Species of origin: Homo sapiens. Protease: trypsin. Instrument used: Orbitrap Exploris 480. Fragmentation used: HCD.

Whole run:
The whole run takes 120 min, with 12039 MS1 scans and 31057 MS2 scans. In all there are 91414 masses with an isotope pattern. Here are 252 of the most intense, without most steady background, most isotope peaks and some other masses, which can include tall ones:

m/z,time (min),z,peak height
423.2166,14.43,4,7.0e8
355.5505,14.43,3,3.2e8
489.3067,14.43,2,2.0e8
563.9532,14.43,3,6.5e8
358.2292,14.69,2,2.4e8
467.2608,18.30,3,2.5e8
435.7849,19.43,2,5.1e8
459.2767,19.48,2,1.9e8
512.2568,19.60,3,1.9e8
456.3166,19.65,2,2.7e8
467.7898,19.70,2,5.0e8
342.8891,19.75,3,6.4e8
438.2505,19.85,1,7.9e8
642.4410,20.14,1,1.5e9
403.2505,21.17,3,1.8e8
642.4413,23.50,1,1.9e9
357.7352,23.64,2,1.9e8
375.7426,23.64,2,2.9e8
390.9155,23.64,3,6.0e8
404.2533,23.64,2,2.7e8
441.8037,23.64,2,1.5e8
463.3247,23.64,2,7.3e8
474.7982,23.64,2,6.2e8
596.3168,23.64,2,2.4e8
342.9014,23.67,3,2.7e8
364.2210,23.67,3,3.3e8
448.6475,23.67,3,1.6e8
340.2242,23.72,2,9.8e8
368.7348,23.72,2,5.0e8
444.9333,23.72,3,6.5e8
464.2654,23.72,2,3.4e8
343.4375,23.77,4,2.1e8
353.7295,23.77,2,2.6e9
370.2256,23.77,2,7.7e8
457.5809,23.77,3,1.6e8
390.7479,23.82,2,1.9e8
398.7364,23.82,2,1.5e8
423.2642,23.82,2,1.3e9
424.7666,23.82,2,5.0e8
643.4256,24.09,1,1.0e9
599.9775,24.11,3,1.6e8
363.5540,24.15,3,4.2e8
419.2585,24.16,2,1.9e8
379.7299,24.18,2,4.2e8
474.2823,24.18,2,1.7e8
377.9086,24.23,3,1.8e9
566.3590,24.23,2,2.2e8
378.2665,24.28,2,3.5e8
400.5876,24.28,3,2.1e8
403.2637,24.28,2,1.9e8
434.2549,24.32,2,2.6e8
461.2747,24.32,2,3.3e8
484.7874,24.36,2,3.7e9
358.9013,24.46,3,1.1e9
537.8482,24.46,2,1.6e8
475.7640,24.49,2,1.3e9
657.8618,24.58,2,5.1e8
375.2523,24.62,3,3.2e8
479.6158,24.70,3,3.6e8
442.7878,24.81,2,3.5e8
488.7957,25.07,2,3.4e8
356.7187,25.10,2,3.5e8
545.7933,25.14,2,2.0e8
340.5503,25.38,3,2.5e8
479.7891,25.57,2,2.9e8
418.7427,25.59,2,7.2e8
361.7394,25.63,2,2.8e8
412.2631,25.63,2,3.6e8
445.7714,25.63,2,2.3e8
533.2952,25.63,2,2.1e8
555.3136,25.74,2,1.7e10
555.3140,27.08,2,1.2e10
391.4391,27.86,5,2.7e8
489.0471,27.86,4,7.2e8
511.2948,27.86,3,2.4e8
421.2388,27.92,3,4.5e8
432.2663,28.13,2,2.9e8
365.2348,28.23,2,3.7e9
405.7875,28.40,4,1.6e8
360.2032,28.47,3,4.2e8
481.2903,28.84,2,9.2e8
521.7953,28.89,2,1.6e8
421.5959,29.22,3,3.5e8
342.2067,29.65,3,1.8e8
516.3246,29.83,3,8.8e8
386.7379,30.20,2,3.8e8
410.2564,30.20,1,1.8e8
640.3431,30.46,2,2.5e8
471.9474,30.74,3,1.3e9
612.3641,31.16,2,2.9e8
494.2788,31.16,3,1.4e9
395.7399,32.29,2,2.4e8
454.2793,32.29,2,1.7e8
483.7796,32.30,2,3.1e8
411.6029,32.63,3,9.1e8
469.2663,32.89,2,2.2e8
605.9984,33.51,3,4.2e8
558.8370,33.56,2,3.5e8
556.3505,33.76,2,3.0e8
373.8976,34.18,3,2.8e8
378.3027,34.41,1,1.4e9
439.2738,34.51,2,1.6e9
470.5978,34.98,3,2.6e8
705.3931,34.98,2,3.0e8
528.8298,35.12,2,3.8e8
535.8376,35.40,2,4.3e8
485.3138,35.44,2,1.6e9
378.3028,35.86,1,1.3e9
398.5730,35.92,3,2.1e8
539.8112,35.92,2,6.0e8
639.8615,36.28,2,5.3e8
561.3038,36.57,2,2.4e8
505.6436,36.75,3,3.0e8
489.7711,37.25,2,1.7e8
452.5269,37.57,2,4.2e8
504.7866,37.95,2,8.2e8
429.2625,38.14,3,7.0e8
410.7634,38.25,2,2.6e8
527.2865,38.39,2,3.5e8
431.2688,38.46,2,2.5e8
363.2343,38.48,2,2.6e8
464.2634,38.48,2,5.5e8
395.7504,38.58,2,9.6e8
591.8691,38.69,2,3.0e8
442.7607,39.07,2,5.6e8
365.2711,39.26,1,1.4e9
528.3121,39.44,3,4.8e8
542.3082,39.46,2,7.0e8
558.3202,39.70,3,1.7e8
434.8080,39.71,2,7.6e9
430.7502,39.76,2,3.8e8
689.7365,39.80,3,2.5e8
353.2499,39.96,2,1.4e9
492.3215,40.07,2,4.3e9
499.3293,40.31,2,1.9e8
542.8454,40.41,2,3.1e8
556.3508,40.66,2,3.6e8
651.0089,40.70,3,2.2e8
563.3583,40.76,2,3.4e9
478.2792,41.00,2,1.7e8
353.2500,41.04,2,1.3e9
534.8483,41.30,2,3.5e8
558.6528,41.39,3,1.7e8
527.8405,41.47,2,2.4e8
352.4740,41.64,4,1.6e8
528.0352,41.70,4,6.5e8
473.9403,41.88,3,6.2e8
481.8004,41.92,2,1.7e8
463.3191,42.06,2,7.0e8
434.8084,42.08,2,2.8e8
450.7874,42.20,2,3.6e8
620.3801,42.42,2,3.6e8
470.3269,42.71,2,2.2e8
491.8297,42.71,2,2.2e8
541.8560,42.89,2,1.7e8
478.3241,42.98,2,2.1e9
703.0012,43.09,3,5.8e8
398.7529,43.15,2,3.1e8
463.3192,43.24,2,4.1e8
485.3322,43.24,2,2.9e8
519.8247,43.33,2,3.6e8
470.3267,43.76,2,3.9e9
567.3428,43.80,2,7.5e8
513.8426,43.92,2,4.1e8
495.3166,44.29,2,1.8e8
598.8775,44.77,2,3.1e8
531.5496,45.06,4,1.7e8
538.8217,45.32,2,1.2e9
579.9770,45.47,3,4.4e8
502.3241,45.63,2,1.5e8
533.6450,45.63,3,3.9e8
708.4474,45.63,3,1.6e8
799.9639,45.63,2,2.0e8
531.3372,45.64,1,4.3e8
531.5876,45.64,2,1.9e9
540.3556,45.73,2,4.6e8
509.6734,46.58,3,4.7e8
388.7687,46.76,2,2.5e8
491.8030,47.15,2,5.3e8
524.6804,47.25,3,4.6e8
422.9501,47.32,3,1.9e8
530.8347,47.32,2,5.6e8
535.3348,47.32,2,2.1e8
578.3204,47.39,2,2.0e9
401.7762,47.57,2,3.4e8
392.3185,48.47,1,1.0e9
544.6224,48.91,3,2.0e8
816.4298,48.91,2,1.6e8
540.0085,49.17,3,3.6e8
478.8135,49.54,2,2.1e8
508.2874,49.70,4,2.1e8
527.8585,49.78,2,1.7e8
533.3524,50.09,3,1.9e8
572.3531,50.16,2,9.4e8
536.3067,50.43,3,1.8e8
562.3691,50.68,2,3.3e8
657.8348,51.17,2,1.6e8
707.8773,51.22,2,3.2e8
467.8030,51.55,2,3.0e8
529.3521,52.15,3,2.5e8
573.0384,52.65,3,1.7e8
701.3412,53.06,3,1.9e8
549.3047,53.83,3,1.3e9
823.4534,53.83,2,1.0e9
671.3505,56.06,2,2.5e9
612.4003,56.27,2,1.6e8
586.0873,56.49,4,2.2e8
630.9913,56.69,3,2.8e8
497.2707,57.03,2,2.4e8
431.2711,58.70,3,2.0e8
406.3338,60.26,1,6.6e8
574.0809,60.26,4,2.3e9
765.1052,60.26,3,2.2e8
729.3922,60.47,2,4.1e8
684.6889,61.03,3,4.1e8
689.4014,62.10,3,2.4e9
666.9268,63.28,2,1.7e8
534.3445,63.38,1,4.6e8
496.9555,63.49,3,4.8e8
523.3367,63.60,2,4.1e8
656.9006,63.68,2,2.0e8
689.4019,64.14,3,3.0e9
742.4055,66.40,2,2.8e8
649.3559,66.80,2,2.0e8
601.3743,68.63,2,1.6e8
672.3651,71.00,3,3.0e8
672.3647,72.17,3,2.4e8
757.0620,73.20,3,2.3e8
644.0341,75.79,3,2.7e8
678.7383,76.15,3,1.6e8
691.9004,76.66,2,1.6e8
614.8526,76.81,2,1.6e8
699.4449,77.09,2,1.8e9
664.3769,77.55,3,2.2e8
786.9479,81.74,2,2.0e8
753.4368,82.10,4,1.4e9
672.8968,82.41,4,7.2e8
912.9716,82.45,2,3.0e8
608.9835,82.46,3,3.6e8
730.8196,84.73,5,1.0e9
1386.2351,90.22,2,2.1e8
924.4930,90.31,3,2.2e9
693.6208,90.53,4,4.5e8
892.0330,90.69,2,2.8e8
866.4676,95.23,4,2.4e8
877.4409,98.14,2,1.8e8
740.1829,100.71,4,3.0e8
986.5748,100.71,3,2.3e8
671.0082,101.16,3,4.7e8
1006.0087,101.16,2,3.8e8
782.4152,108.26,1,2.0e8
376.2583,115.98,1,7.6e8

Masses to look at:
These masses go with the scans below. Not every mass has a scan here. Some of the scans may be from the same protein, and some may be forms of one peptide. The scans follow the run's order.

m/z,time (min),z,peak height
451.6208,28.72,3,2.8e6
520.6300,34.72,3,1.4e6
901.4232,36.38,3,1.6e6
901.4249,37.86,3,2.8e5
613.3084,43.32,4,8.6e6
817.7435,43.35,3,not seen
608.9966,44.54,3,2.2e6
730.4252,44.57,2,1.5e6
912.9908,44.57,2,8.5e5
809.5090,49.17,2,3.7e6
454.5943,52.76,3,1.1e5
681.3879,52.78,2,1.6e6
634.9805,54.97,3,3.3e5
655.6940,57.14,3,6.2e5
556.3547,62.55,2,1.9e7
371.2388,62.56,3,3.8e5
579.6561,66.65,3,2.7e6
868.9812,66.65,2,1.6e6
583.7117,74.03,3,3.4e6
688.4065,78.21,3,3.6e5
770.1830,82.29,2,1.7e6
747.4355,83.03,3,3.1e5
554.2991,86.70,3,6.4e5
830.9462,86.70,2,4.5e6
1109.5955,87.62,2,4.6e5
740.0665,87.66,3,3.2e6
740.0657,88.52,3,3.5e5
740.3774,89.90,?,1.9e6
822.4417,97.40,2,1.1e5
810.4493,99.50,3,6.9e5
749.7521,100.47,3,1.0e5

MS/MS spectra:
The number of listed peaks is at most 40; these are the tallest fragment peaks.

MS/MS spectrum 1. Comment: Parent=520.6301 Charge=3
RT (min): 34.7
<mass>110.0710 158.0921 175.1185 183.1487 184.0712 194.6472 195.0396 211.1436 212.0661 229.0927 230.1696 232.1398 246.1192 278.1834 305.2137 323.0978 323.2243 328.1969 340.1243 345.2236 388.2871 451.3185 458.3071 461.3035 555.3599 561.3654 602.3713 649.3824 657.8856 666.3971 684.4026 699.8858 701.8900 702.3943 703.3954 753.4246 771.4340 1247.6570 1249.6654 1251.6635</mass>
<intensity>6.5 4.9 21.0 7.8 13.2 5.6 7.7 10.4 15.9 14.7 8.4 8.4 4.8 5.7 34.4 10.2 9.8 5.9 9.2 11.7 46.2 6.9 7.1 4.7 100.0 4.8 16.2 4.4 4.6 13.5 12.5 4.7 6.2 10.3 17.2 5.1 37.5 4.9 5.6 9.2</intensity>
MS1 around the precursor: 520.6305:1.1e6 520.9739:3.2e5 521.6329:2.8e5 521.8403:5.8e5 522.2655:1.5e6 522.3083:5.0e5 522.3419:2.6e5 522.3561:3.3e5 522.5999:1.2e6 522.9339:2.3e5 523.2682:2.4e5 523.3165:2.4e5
Rank 1: NNQK(tmtpro)SEPLIGR
Estimated confidence: confident, 99%
Ions assigned:
ion	m/z
y(1)-NH3	158.09
y(1)	175.12
int PL-CO	183.15
int PL	211.14
b(2)-NH3	212.07
b(2)	229.09
y(2)	232.14
y(5)++	278.18
intact tag	305.21
y(3)-NH3	328.20
b(3)-NH3	340.12
y(3)	345.22
y(4)	458.31
y(5)	555.36
int QK(tmtpro)	561.37
y(8)++	602.37
int K(tmtpro)SE	649.38
y(9)-NH3++	657.89
y(9)++	666.40
y(6)	684.40
y(7)-H2O	753.42
y(7)	771.43

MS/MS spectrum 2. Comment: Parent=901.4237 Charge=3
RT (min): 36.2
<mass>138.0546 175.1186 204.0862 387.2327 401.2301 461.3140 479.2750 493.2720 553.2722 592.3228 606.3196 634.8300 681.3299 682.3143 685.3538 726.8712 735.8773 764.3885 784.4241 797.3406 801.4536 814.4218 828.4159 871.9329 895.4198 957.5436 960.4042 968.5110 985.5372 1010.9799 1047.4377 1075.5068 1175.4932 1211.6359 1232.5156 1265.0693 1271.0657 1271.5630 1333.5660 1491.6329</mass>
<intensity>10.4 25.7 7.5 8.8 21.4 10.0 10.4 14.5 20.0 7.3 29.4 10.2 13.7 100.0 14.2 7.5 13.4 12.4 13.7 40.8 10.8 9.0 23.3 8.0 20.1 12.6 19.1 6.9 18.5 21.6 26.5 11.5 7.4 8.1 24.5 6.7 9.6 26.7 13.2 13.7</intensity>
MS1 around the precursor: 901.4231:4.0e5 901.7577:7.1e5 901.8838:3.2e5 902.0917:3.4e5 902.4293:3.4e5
Rank 1: (tmtpro)-RPGGEPSPEGTTGQSYN(deam)Q(deam)YSQR
Estimated confidence: confident, 98%
Ions assigned:
ion	m/z
y(1)	175.12
b(5)++	401.23
b(1)	461.31
b(7)++	493.27
y(4)	553.27
b(9)++	606.32
b(10)++	634.83
y(5)	682.31
b(11)++	685.35
b(12)-H2O++	726.87
b(12)++	735.88
b(13)++	764.39
b(5)-NH3	784.42
y(6)	797.34
b(5)	801.45
b(14)++	828.42
b(15)++	871.93
parent-H2O+++	895.42
a(7)	957.54
y(7)	960.40
b(7)-NH3	968.51
b(7)	985.54
b(17)++	1010.98
y(8)	1047.44
b(18)++	1075.51
y(9)	1175.49
b(9)	1211.64
y(10)	1232.52
y(11)	1333.57
y(13)	1491.63

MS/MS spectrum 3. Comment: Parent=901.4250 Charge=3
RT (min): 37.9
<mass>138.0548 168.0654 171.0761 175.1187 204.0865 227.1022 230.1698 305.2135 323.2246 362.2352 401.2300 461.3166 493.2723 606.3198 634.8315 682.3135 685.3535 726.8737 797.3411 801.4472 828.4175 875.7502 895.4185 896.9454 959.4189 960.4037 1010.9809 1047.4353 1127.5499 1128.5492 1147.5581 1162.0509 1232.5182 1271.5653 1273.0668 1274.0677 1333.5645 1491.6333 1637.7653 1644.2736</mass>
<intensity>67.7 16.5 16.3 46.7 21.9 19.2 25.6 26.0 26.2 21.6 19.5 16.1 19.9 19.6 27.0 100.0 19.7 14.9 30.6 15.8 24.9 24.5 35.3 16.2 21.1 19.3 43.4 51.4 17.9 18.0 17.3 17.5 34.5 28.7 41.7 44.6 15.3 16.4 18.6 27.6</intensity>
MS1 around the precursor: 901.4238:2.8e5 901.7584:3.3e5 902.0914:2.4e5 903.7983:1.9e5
The same precursor as scan 2, but 2 min later. A modification may sit on another residue here, which would move the fragments between the two sites. Shared peaks include that scan's y(1), y(5), y(6), y(7), y(8), y(10), y(11) and y(13).
Rank 1: (tmtpro)-RPGGEPSPEGTTGQSYN(deam)QYSQ(deam)R
Estimated confidence: leaning, 65%
Next best: (tmtpro)-RPGGEPSPEGTTGQSYN(deam)Q(deam)YSQR (doubtful, 35%)
Ions assigned for the first candidate:
ion	m/z
y(1)	175.12
int EP	227.10
intact tag	305.21
b(5)++	401.23
b(1)	461.32
b(7)++	493.27
b(9)++	606.32
b(10)++	634.83
y(5)	682.31
b(11)++	685.35
b(12)-H2O++	726.87
y(6)	797.34
b(5)	801.45
b(14)++	828.42
parent-H2O+++	895.42
y(7)	960.40
b(17)++	1010.98
y(8)	1047.44
y(10)	1232.52
y(11)	1333.56
y(13)	1491.63

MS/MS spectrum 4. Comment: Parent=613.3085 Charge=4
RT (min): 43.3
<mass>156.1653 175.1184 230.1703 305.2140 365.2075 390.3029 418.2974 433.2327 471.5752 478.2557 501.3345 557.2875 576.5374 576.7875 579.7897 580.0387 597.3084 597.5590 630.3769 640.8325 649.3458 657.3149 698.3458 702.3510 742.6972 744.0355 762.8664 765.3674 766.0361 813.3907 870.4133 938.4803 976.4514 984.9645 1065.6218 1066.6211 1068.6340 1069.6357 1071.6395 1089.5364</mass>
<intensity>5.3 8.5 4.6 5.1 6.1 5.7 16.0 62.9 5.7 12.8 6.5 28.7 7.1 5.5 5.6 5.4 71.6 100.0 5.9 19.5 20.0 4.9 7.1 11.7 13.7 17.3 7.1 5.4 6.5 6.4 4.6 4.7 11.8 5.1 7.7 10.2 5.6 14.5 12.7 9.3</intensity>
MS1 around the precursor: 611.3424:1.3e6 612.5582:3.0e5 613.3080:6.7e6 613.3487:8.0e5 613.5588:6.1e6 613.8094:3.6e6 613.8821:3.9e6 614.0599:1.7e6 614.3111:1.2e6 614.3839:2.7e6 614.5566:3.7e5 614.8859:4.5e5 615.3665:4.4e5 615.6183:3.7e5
Rank 1: (tmtpro)-LM(ox)ENTEDWRPRPGTGQSR
Estimated confidence: fairly confident, 90%
Ions assigned:
ion	m/z
y(1)	175.12
intact tag	305.21
a(1)	390.30
b(1)	418.30
y(11)+++	433.23
y(12)+++	471.58
y(9)++	478.26
b(2)-CH4SO	501.33
parent-CH4SO++++	597.31
parent-CH4SO++++ iso1	597.56
b(3)-CH4SO	630.38
y(11)-NH3++	640.83
y(11)++	649.35
y(12)-NH3++	698.35
y(7)	702.35
y(13)-NH3++	762.87
y(14)-NH3++	813.39
y(15)-NH3++	870.41
y(9)-NH3	938.48
b(7)-CH4SO	1089.54

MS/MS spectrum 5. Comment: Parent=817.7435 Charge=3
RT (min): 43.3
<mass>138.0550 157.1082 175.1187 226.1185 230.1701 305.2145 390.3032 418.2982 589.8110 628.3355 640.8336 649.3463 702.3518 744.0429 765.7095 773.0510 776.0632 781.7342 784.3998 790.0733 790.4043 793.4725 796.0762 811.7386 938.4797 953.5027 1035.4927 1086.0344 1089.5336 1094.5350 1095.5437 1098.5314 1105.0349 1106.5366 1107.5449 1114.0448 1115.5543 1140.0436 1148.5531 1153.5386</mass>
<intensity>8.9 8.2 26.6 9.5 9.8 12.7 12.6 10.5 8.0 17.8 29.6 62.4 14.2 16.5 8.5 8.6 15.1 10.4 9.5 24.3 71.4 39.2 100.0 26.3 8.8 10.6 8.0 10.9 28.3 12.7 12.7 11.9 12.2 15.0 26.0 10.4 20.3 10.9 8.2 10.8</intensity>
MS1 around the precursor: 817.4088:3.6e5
Rank 1: (tmtpro)-LM(ox)ENTEDWRPRPGTGQSR picked at isotope +1
Estimated confidence: tentative, 60%
Ions assigned:
ion	m/z
y(1)-H2O	157.11
y(1)	175.12
intact tag	305.21
a(1)	390.30
b(1)	418.30
y(11)-NH3++	640.83
y(11)++	649.35
y(7)	702.35
b(4)-H2O	790.40
parent-CH4SO+++	796.08
parent-NH3+++	811.74
y(9)-NH3	938.48
b(16)-H2O++	1086.03
b(7)-CH4SO	1089.53
b(7)	1153.54

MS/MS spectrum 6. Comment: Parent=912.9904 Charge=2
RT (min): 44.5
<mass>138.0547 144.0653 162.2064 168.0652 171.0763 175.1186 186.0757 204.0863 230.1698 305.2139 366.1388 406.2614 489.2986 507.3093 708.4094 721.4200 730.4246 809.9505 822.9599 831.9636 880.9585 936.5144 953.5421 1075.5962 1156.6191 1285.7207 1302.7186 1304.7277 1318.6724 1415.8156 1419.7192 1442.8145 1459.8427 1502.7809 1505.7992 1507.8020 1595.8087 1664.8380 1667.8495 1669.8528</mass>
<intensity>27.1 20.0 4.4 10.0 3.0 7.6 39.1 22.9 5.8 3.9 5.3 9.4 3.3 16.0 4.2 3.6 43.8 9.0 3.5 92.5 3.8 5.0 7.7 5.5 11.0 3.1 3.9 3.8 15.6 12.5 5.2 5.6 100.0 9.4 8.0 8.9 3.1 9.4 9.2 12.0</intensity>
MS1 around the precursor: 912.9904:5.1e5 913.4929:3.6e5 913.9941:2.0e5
Rank 1: (tmtpro)-TTPPTTATPIR and O-linked sugar of composition HexNAc1Hex1 (+365.132 Da), position not fixed by the fragments
Estimated confidence: fairly confident, 90%
Ions assigned:
ion	m/z
oxonium HexNAc fragment	138.05
oxonium HexNAc fragment	144.07
oxonium HexNAc-2H2O	168.07
y(1)	175.12
oxonium HexNAc-H2O	186.08
oxonium HexNAc	204.09
intact tag	305.21
oxonium HexHexNAc	366.14
b(1)	406.26
b(2)-H2O	489.30
b(2)	507.31
Y0++	730.42
Y1++	831.96
y(9)-NH3	936.51
y(9)	953.54
b(8)	1075.60
b(10)	1285.72
Y0	1459.84

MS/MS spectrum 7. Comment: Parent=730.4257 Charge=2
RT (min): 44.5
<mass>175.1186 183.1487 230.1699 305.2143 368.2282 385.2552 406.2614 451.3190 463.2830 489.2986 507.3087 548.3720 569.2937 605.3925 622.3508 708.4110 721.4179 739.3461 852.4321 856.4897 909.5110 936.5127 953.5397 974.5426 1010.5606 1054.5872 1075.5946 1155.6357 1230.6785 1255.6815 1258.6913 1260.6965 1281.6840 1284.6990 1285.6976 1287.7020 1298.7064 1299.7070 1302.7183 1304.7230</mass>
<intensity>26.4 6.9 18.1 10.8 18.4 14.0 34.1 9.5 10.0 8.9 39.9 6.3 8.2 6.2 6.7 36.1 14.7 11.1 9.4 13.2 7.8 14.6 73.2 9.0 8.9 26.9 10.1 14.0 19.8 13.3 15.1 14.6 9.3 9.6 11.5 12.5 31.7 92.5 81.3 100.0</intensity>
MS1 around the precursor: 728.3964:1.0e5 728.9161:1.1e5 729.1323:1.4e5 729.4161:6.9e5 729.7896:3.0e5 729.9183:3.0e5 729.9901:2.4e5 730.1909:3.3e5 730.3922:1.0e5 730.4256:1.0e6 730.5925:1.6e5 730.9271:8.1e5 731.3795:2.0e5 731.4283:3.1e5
Rank 1: (tmtpro)-TTPPTTATPIR
Estimated confidence: confident, 99%
Ions assigned:
ion	m/z
y(1)	175.12
intact tag	305.21
y(3)-NH3	368.23
y(3)	385.26
b(1)	406.26
b(2)-H2O	489.30
b(2)	507.31
int PPTTAT	569.29
parent-H2O++	721.42
y(8)	856.49
y(9)-NH3	936.51
y(9)	953.54
b(7)	974.54
y(10)	1054.59
b(8)	1075.59

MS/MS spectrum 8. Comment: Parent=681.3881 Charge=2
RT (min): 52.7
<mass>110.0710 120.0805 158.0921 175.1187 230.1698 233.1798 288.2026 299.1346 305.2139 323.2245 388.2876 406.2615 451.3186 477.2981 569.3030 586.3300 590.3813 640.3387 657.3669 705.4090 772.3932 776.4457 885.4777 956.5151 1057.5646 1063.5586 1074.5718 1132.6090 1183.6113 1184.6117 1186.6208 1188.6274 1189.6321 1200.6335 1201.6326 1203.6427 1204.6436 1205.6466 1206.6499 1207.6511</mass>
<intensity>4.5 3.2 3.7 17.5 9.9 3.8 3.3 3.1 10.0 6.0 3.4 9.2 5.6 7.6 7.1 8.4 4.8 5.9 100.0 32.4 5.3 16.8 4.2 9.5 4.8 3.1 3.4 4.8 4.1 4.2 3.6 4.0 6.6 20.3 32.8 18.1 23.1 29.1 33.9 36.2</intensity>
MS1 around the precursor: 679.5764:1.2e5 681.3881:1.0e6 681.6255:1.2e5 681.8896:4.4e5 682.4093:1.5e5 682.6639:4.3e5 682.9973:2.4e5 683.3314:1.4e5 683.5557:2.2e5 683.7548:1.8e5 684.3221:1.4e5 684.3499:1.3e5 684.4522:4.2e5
Rank 1: (tmtpro)-TAIDAPSNLR
Estimated confidence: confident, 99%
Ions assigned:
ion	m/z
y(1)-NH3	158.09
y(1)	175.12
y(2)	288.20
int PSN	299.13
intact tag	305.21
b(1)	406.26
b(2)	477.30
y(5)-NH3	569.30
y(5)	586.33
b(3)	590.38
y(6)-NH3	640.34
y(6)	657.37
b(4)	705.41
y(7)	772.39
b(5)	776.45
y(8)	885.48
y(9)	956.52
b(8)	1074.57

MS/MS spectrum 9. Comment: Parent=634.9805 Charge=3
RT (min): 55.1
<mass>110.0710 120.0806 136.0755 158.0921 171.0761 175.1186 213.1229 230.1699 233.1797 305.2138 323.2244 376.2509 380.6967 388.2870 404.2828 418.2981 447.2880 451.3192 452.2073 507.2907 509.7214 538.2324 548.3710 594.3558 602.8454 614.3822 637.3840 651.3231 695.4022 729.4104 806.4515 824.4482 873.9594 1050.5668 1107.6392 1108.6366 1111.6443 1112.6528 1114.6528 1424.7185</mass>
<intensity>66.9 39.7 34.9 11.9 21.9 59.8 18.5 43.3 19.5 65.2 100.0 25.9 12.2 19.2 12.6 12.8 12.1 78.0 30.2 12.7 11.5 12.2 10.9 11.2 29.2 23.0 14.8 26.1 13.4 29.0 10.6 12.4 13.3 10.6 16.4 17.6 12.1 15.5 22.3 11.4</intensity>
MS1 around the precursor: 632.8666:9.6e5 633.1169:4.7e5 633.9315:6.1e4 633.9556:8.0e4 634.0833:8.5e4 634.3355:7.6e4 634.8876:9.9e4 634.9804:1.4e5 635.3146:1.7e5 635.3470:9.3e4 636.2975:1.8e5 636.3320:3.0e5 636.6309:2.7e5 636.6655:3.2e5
Rank 1: (tmtpro)-WC(cam)HDN(deam)GVN(deam)YK(tmtpro)
Estimated confidence: confident, 99%
Ions assigned:
ion	m/z
immonium H	110.07
immonium Y	136.08
intact tag	305.21
y(1)	451.32
b(4)++	452.21
b(5)++	509.72
b(6)++	538.23
y(2)	614.38
b(2)	651.32
y(3)	729.41

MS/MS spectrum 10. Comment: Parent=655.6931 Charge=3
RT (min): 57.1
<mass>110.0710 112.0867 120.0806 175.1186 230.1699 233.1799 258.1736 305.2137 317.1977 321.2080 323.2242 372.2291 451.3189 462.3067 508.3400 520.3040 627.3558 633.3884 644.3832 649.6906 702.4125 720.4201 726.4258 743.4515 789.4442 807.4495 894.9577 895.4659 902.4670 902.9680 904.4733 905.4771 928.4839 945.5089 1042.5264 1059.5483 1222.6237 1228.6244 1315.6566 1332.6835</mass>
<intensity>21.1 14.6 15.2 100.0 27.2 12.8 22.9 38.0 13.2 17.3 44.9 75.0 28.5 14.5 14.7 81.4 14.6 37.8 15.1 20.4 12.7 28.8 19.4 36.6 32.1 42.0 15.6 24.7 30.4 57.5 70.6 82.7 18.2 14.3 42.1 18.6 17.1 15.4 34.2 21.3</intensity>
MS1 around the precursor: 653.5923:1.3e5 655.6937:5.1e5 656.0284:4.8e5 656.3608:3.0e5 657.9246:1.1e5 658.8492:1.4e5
Rank 1: (tmtpro)-SQISSVNSDVEALRR
Estimated confidence: confident, 99%
Ions assigned:
ion	m/z
immonium R-NH3	112.09
y(1)	175.12
y(4)++	258.17
intact tag	305.21
y(6)++	372.23
b(2)	520.30
y(5)-NH3	627.36
b(3)	633.39
y(5)	644.38
parent-H2O+++	649.69
b(4)-H2O	702.41
b(4)	720.42
y(6)-NH3	726.43
y(6)	743.45
b(5)-H2O	789.44
b(5)	807.45
y(8)-NH3	928.48
y(8)	945.51
y(9)-NH3	1042.53
y(9)	1059.55
b(9)	1222.62
y(11)-NH3	1228.62
y(12)-NH3	1315.66
y(12)	1332.68

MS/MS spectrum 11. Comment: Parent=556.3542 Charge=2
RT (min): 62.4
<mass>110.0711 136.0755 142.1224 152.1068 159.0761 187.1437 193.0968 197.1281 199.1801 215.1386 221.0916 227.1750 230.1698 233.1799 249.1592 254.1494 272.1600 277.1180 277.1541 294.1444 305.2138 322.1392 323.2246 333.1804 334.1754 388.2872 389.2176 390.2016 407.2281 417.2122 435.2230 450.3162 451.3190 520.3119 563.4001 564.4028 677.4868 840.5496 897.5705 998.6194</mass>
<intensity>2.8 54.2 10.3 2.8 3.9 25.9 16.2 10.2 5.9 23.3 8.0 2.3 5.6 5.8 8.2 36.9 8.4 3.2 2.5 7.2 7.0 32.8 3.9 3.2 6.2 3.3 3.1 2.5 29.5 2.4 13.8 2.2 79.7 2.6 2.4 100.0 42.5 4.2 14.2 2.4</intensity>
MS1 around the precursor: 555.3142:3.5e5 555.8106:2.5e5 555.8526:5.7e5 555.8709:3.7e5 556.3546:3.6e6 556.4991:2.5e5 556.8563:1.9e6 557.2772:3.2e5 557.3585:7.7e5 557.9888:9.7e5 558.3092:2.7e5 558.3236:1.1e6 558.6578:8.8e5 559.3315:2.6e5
Rank 1: ITGYIIK(tmtpro)
Estimated confidence: confident, 99%
Ions assigned:
ion	m/z
immonium Y	136.08
int TG	159.08
a(2)	187.14
int GY-CO	193.10
b(2)-H2O	197.13
int II-CO	199.18
b(2)	215.14
int GY	221.09
int II	227.18
int YI-CO	249.16
b(3)-H2O	254.15
b(3)	272.16
int YI	277.15
intact tag	305.21
int TGY	322.14
int GYI	334.18
a(4)	407.23
b(4)-H2O	417.21
b(4)	435.22
y(1)	451.32
y(2)	564.40
y(3)	677.49
y(4)	840.55
y(5)	897.57
y(6)	998.62

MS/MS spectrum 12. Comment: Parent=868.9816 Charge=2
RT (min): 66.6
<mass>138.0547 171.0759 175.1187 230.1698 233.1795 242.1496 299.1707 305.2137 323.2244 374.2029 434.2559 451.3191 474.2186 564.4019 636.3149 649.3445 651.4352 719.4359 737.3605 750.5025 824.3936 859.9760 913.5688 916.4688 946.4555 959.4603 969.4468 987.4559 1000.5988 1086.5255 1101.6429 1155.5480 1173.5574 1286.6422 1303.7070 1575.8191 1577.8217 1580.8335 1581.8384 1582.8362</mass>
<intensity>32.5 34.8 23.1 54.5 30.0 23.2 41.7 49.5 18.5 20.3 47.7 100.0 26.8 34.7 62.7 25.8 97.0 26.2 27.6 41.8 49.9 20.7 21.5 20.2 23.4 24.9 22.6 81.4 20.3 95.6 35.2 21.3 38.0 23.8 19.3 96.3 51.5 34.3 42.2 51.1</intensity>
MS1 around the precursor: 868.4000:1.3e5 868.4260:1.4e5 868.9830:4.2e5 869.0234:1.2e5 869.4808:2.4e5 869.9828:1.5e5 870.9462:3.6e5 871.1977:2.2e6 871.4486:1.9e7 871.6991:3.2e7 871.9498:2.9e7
Rank 1: (tmtpro)-ESDTSYVSLK(tmtpro)
Estimated confidence: confident, 99%
Ions assigned:
ion	m/z
intact tag	305.21
b(1)	434.26
y(1)	451.32
y(2)	564.40
b(3)	636.31
y(3)	651.44
b(4)	737.36
y(4)	750.50
b(5)	824.39
parent-H2O++	859.98
y(5)	913.57
a(6)	959.46
b(6)-H2O	969.45
b(6)	987.46
y(6)	1000.60
b(7)	1086.53
y(7)	1101.64
b(8)-H2O	1155.55
b(8)	1173.56
b(9)	1286.64
y(9)	1303.71

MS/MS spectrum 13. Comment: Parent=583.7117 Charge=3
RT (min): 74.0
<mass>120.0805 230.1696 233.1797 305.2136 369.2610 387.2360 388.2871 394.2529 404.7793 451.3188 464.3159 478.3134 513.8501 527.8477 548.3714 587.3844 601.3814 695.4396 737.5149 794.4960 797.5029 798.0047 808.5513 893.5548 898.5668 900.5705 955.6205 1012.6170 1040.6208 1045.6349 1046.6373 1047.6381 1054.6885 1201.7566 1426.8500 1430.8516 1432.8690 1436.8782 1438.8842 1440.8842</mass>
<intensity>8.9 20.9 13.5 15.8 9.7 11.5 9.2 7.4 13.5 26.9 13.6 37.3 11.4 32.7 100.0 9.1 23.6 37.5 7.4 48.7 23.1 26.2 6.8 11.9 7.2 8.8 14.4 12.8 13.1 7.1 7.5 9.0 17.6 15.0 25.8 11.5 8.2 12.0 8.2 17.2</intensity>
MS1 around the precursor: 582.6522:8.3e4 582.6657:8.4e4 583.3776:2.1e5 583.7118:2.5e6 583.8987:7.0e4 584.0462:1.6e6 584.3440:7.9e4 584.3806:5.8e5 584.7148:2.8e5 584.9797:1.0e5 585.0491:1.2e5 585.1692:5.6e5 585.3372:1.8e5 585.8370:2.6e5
Rank 1: (tmtpro)-K(tmtpro)AFVFPK(tmtpro)
Estimated confidence: confident, 99%
Ions assigned:
ion	m/z
immonium F	120.08
intact tag	305.21
b(1)++	369.26
b(2)++	404.78
y(1)	451.32
b(3)++	478.31
b(4)++	527.85
y(2)	548.37
b(5)++	601.38
y(3)	695.44
b(1)	737.51
b(2)	808.55
b(3)	955.62
y(6)	1012.62
b(4)	1054.69
b(5)	1201.76

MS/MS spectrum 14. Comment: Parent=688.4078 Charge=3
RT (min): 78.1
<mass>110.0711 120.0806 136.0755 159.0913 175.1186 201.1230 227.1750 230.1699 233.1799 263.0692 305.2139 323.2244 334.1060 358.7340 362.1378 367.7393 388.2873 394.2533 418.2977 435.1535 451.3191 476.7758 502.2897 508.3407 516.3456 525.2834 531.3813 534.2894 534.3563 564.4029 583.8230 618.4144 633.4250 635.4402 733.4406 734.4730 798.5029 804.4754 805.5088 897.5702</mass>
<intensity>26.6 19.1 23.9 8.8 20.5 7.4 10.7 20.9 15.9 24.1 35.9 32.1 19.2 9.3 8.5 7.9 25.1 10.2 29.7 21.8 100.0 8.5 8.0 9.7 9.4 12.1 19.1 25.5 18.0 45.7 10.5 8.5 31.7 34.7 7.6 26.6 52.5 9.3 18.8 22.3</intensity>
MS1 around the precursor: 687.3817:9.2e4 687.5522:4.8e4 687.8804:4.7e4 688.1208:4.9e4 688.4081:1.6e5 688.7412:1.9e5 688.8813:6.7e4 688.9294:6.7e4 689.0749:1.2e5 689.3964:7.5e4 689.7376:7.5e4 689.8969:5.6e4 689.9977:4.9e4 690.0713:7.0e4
Rank 1: K(tmtpro)TVTAM(ox)DVVYALK(tmtpro)
Estimated confidence: leaning, 75%
Next best: (tmtpro)-KTVTAM(ox)DVVYALK(tmtpro) (doubtful, 25%)
Ions assigned for the first candidate:
ion	m/z
immonium Y	136.08
int TV	201.12
int M(ox)D	263.07
intact tag	305.21
int AM(ox)D	334.11
b(4)-H2O++	358.73
int M(ox)DV	362.14
b(4)++	367.74
b(5)-H2O++	394.25
int TAM(ox)D	435.15
y(1)	451.32
b(6)++	476.78
b(2)-H2O	516.35
b(7)-H2O++	525.28
b(7)++	534.29
b(2)	534.36
y(2)	564.40
b(8)++	583.82
y(3)-NH3	618.41
b(3)	633.43
y(3)	635.44
b(4)	734.47
y(4)	798.50
b(5)	805.51
y(5)	897.57

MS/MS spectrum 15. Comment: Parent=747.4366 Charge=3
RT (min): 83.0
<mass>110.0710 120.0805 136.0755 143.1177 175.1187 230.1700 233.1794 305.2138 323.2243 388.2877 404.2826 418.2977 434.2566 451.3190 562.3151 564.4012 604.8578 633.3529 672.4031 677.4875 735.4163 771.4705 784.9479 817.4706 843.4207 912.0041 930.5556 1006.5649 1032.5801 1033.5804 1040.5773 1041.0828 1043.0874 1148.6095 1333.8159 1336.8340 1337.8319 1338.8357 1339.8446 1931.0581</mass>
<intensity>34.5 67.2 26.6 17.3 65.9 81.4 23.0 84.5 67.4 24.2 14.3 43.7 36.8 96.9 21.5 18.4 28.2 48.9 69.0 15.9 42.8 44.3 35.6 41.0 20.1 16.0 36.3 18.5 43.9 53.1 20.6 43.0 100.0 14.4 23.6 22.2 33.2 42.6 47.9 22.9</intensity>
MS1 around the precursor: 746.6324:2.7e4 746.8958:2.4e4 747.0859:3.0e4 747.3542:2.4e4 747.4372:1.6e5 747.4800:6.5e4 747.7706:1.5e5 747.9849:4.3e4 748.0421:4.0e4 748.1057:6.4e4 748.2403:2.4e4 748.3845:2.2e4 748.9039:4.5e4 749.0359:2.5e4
Rank 1: (tmtpro)-LQ(deam)GGK(tmtpro)DFNVPLSISR
Estimated confidence: tentative, 40%
Next best: (tmtpro)-LQGGK(tmtpro)DFN(deam)VPLSISR (doubtful, 20%)
Ions assigned for the first candidate:
ion	m/z
immonium F	120.08
y(1)	175.12
intact tag	305.21
b(1)	418.30
y(8)-H2O++	434.26
b(6)++	604.86
y(6)	672.40
b(8)++	735.42
y(7)	771.47
b(9)++	784.95
y(14)++	912.00
y(9)	1032.58
y(9) iso1	1033.58

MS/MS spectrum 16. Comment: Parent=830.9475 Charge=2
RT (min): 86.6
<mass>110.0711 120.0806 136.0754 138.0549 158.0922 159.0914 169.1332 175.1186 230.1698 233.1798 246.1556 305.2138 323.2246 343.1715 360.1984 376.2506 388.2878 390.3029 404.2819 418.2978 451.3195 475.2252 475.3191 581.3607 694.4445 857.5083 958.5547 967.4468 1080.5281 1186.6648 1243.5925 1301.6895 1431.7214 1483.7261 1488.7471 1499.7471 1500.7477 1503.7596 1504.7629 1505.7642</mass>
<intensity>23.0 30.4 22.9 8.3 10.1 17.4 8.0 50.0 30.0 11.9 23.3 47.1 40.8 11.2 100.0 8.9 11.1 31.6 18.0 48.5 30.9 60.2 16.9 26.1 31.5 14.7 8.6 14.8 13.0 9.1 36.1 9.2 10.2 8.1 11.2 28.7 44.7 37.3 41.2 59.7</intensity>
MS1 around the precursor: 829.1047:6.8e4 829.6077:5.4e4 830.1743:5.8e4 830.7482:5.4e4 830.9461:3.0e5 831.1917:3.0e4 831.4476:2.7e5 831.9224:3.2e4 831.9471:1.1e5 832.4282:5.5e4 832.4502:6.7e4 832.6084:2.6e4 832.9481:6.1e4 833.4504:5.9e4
Rank 1: (tmtpro)-IYLYTLN(deam)DNAR
Estimated confidence: confident, 99%
Ions assigned:
ion	m/z
immonium Y	136.08
y(1)-NH3	158.09
y(1)	175.12
y(2)	246.16
intact tag	305.21
y(3)-NH3	343.17
y(3)	360.20
a(1)	390.30
b(1)	418.30
y(4)	475.23
b(2)	581.36
b(3)	694.44
b(4)	857.51
b(5)	958.55
y(8)	967.45
y(9)	1080.53
b(7)	1186.66
y(10)	1243.59
b(8)	1301.69

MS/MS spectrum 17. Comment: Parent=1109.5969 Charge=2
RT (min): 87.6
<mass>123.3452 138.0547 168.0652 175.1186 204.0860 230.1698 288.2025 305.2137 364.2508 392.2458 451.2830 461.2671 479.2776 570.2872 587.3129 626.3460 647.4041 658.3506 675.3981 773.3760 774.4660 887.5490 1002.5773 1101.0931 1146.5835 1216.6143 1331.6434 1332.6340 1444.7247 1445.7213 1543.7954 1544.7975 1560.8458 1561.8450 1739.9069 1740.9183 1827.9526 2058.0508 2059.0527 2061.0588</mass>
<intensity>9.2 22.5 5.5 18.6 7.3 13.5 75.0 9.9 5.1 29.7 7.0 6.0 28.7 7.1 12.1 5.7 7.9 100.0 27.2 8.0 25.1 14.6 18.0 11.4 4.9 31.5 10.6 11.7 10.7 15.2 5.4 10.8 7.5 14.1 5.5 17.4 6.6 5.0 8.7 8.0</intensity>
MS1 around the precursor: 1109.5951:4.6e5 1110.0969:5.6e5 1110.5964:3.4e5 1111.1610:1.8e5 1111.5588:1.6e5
Rank 1: (tmtpro)-SSPVVIDASTAIDAPSN(deam)LR
Estimated confidence: confident, 99%
Ions assigned:
ion	m/z
y(1)	175.12
y(2)	288.20
intact tag	305.21
a(1)	364.25
b(1)	392.25
a(2)	451.28
b(2)-H2O	461.27
b(2)	479.28
y(5)-NH3	570.29
y(5)	587.31
a(4)	647.40
y(6)	658.35
b(4)	675.40
y(7)	773.38
b(5)	774.47
b(6)	887.55
b(7)	1002.58
y(12)	1216.61
y(13)	1331.64
y(14)	1444.72
y(14) iso1	1445.72
y(15)	1543.80
b(13)	1560.85
b(13) iso1	1561.85
y(17)	1739.91

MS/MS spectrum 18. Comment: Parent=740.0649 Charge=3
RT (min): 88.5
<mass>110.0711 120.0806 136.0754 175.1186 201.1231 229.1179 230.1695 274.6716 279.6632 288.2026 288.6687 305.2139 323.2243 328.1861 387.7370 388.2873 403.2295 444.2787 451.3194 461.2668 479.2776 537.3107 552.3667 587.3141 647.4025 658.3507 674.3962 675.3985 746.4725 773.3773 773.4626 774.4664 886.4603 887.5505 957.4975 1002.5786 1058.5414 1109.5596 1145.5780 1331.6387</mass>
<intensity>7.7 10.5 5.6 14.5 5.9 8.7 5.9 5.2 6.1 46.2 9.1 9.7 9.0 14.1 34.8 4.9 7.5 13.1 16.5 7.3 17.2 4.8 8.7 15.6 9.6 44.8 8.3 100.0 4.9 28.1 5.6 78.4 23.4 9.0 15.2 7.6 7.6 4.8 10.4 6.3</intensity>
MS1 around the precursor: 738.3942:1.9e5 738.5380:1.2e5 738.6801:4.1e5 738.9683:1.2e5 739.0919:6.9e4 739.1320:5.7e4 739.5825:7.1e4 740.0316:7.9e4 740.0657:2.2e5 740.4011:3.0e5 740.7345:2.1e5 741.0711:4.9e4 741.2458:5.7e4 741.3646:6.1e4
Same neutral mass as scan 17, in a different charge state. Recurring here: that scan's b(6), b(7), y(1), y(2), y(5), y(6), y(7) and y(13).
Rank 1: (tmtpro)-SSPVVIDASTAIDAPSN(deam)LR
Estimated confidence: confident, 99%
Ions assigned:
ion	m/z
y(1)	175.12
int ID-CO	201.12
int ID	229.12
y(2)	288.20
intact tag	305.21
int VID	328.19
y(3)	403.23
b(2)-H2O	461.27
b(2)	479.28
y(5)	587.31
a(4)	647.40
y(6)	658.35
b(4)	675.40
a(5)	746.47
y(7)	773.38
b(5)	774.47
y(8)	886.46
b(6)	887.55
y(9)	957.50
b(7)	1002.58
y(10)	1058.54
y(11)	1145.58
y(13)	1331.64

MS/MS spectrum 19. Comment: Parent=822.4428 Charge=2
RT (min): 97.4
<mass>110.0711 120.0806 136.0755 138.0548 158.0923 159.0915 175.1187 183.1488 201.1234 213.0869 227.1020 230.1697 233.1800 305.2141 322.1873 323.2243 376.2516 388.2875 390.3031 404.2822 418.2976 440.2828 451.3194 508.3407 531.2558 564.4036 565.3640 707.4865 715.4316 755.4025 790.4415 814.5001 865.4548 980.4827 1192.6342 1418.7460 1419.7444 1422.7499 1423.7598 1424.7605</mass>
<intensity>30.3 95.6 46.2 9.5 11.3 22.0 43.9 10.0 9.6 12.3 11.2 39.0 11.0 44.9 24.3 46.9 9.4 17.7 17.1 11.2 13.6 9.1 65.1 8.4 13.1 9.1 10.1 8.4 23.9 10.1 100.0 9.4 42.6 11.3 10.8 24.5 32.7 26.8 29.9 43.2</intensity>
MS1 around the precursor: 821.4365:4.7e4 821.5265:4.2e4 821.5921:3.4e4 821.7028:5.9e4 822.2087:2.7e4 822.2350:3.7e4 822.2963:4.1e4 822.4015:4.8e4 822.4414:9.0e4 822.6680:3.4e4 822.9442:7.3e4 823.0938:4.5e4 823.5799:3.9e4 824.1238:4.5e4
Rank 1: (tmtpro)-M(ox)LVDVFAPEFR
Estimated confidence: confident, 99%
Ions assigned:
ion	m/z
immonium F	120.08
y(1)-NH3	158.09
y(1)	175.12
intact tag	305.21
y(2)	322.19
y(4)-NH3	531.26
b(4)-CH4SO	715.43
parent-CH4SO++	790.44
b(5)-CH4SO	814.50
y(7)	865.45
y(8)	980.48
y(10)	1192.63

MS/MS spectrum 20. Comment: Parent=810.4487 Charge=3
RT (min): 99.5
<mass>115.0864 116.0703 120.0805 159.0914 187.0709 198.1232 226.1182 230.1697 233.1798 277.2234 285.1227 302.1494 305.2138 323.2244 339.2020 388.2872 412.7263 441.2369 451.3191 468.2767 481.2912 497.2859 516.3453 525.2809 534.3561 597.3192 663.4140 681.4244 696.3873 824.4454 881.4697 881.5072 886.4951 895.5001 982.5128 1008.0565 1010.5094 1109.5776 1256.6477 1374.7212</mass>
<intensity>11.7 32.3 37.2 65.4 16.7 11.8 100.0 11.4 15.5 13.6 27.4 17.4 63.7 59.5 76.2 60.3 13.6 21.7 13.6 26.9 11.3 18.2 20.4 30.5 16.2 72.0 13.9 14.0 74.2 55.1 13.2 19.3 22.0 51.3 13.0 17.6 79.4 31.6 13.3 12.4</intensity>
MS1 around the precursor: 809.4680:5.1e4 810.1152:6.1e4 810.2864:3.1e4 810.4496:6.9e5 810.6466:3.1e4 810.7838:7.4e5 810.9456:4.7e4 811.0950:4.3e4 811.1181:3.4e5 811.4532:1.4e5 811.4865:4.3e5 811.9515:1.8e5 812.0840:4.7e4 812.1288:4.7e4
Rank 1: (tmtpro)-YEVQGEVFTK(tmtpro)PQLWP
Estimated confidence: confident, 99%
Ions assigned:
ion	m/z
y(1)	116.07
immonium F	120.08
immonium W	159.09
int GE	187.07
int PQ-CO	198.12
int PQ	226.12
y(2)	302.15
intact tag	305.21
int PQL	339.20
b(1)	468.28
int TK(tmtpro)-H2O	516.35
y(4)-H2O	525.28
int TK(tmtpro)	534.36
b(2)	597.32
int FTK(tmtpro)-H2O	663.41
int FTK(tmtpro)	681.42
b(3)	696.39
b(4)	824.45
b(5)	881.47
b(10)-H2O++	886.50
b(10)++	895.50
a(6)	982.51
b(12)++	1008.06
b(6)	1010.51
b(7)	1109.58
b(8)	1256.65

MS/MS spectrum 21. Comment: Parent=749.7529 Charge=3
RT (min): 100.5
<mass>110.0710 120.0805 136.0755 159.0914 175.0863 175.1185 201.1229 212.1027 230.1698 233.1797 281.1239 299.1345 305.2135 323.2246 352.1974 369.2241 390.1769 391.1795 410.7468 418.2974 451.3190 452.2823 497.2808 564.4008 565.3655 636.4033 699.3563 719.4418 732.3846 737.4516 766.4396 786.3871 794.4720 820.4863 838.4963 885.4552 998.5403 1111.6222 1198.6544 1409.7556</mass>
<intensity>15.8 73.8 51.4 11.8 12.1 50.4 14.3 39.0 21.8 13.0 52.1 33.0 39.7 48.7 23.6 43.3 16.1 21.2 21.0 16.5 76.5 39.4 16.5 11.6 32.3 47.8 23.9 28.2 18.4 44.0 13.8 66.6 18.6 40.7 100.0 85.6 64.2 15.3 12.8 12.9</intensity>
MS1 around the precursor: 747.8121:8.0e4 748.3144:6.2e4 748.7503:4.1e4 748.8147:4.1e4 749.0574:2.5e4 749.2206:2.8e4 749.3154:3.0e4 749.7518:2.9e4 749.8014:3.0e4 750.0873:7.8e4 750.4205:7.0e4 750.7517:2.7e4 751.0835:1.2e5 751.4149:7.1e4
Rank 1: (tmtpro)-FLATTPNSLLVSW(ox)QPPR
Estimated confidence: fairly confident, 90%
Ions assigned:
ion	m/z
immonium F	120.08
immonium W	159.09
y(1)	175.12
int SL	201.12
int PN	212.10
int PNS-H2O	281.12
int PNS	299.13
intact tag	305.21
y(3)-NH3	352.20
y(3)	369.22
b(1)	452.28
y(4)	497.28
b(2)	565.37
b(3)	636.40
y(5)	699.36
b(4)-H2O	719.44
b(4)	737.45
y(6)	786.39
b(5)-H2O	820.49
b(5)	838.50
y(7)	885.46
y(8)	998.54
y(9)	1111.62
y(10)	1198.65
y(12)	1409.76

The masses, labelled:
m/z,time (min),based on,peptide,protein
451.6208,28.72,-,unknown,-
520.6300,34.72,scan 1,NNQK(tmtpro)SEPLIGR,FN1
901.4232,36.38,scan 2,(tmtpro)-RPGGEPSPEGTTGQSYN(deam)Q(deam)YSQR,FN1
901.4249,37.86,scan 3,(tmtpro)-RPGGEPSPEGTTGQSYN(deam)QYSQ(deam)R (site uncertain),FN1
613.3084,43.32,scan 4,(tmtpro)-LM(ox)ENTEDWRPRPGTGQSR,PDLIM7
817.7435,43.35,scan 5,(tmtpro)-LM(ox)ENTEDWRPRPGTGQSR picked at isotope +1 (uncertain),"PDLIM7, if the peptide is right"
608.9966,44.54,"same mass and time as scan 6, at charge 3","(tmtpro)-TTPPTTATPIR plus O-linked sugar of composition HexNAc1Hex1 (+365.132 Da), site not determined",FN1
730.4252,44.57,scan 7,(tmtpro)-TTPPTTATPIR,FN1
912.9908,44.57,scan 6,(tmtpro)-TTPPTTATPIR with O-linked sugar of composition HexNAc1Hex1 (+365.132 Da) (unlocalised),FN1
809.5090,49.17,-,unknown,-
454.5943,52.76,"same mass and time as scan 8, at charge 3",(tmtpro)-TAIDAPSNLR,FN1
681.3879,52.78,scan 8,(tmtpro)-TAIDAPSNLR,FN1
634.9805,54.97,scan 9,(tmtpro)-WC(cam)HDN(deam)GVN(deam)YK(tmtpro),FN1
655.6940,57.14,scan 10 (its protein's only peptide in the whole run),(tmtpro)-SQISSVNSDVEALRR,MPRIP (rests on one peptide)
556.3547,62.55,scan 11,ITGYIIK(tmtpro),FN1
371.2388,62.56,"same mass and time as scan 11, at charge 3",ITGYIIK(tmtpro),FN1
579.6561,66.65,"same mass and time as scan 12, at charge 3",(tmtpro)-ESDTSYVSLK(tmtpro),CRP
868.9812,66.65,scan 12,(tmtpro)-ESDTSYVSLK(tmtpro),CRP
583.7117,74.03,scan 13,(tmtpro)-K(tmtpro)AFVFPK(tmtpro),CRP
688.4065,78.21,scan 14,K(tmtpro)TVTAM(ox)DVVYALK(tmtpro) (site uncertain),H4C1
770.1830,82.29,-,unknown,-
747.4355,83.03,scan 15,(tmtpro)-LQ(deam)GGK(tmtpro)DFNVPLSISR (only a guess),"PDLIM7, if the peptide is right"
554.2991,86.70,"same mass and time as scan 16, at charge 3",(tmtpro)-IYLYTLN(deam)DNAR,FN1
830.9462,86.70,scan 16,(tmtpro)-IYLYTLN(deam)DNAR,FN1
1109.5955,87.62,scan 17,(tmtpro)-SSPVVIDASTAIDAPSN(deam)LR,FN1
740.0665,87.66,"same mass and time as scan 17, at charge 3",(tmtpro)-SSPVVIDASTAIDAPSN(deam)LR,FN1
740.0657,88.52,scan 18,(tmtpro)-SSPVVIDASTAIDAPSN(deam)LR,FN1
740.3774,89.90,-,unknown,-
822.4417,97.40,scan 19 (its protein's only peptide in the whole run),(tmtpro)-M(ox)LVDVFAPEFR,WASHC4 (rests on one peptide)
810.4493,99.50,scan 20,(tmtpro)-YEVQGEVFTK(tmtpro)PQLWP,CRP
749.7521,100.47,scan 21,(tmtpro)-FLATTPNSLLVSW(ox)QPPR,FN1

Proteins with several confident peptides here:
- Scans 1, 2, 3, 6, 7, 8, 9, 11, 16, 17, 18 and 21: 9 peptides of Fibronectin (FN1, P02751). These scans cover residues 1972-2018, 2021-2027, 2069-2079, 2151-2161, 2341-2350 and 2426-2447 of its 2477 residues.
- Scans 12, 13 and 20: 3 peptides of C-reactive protein (CRP, P02741). These scans cover residues 25-41 and 210-224 of its 224 residues.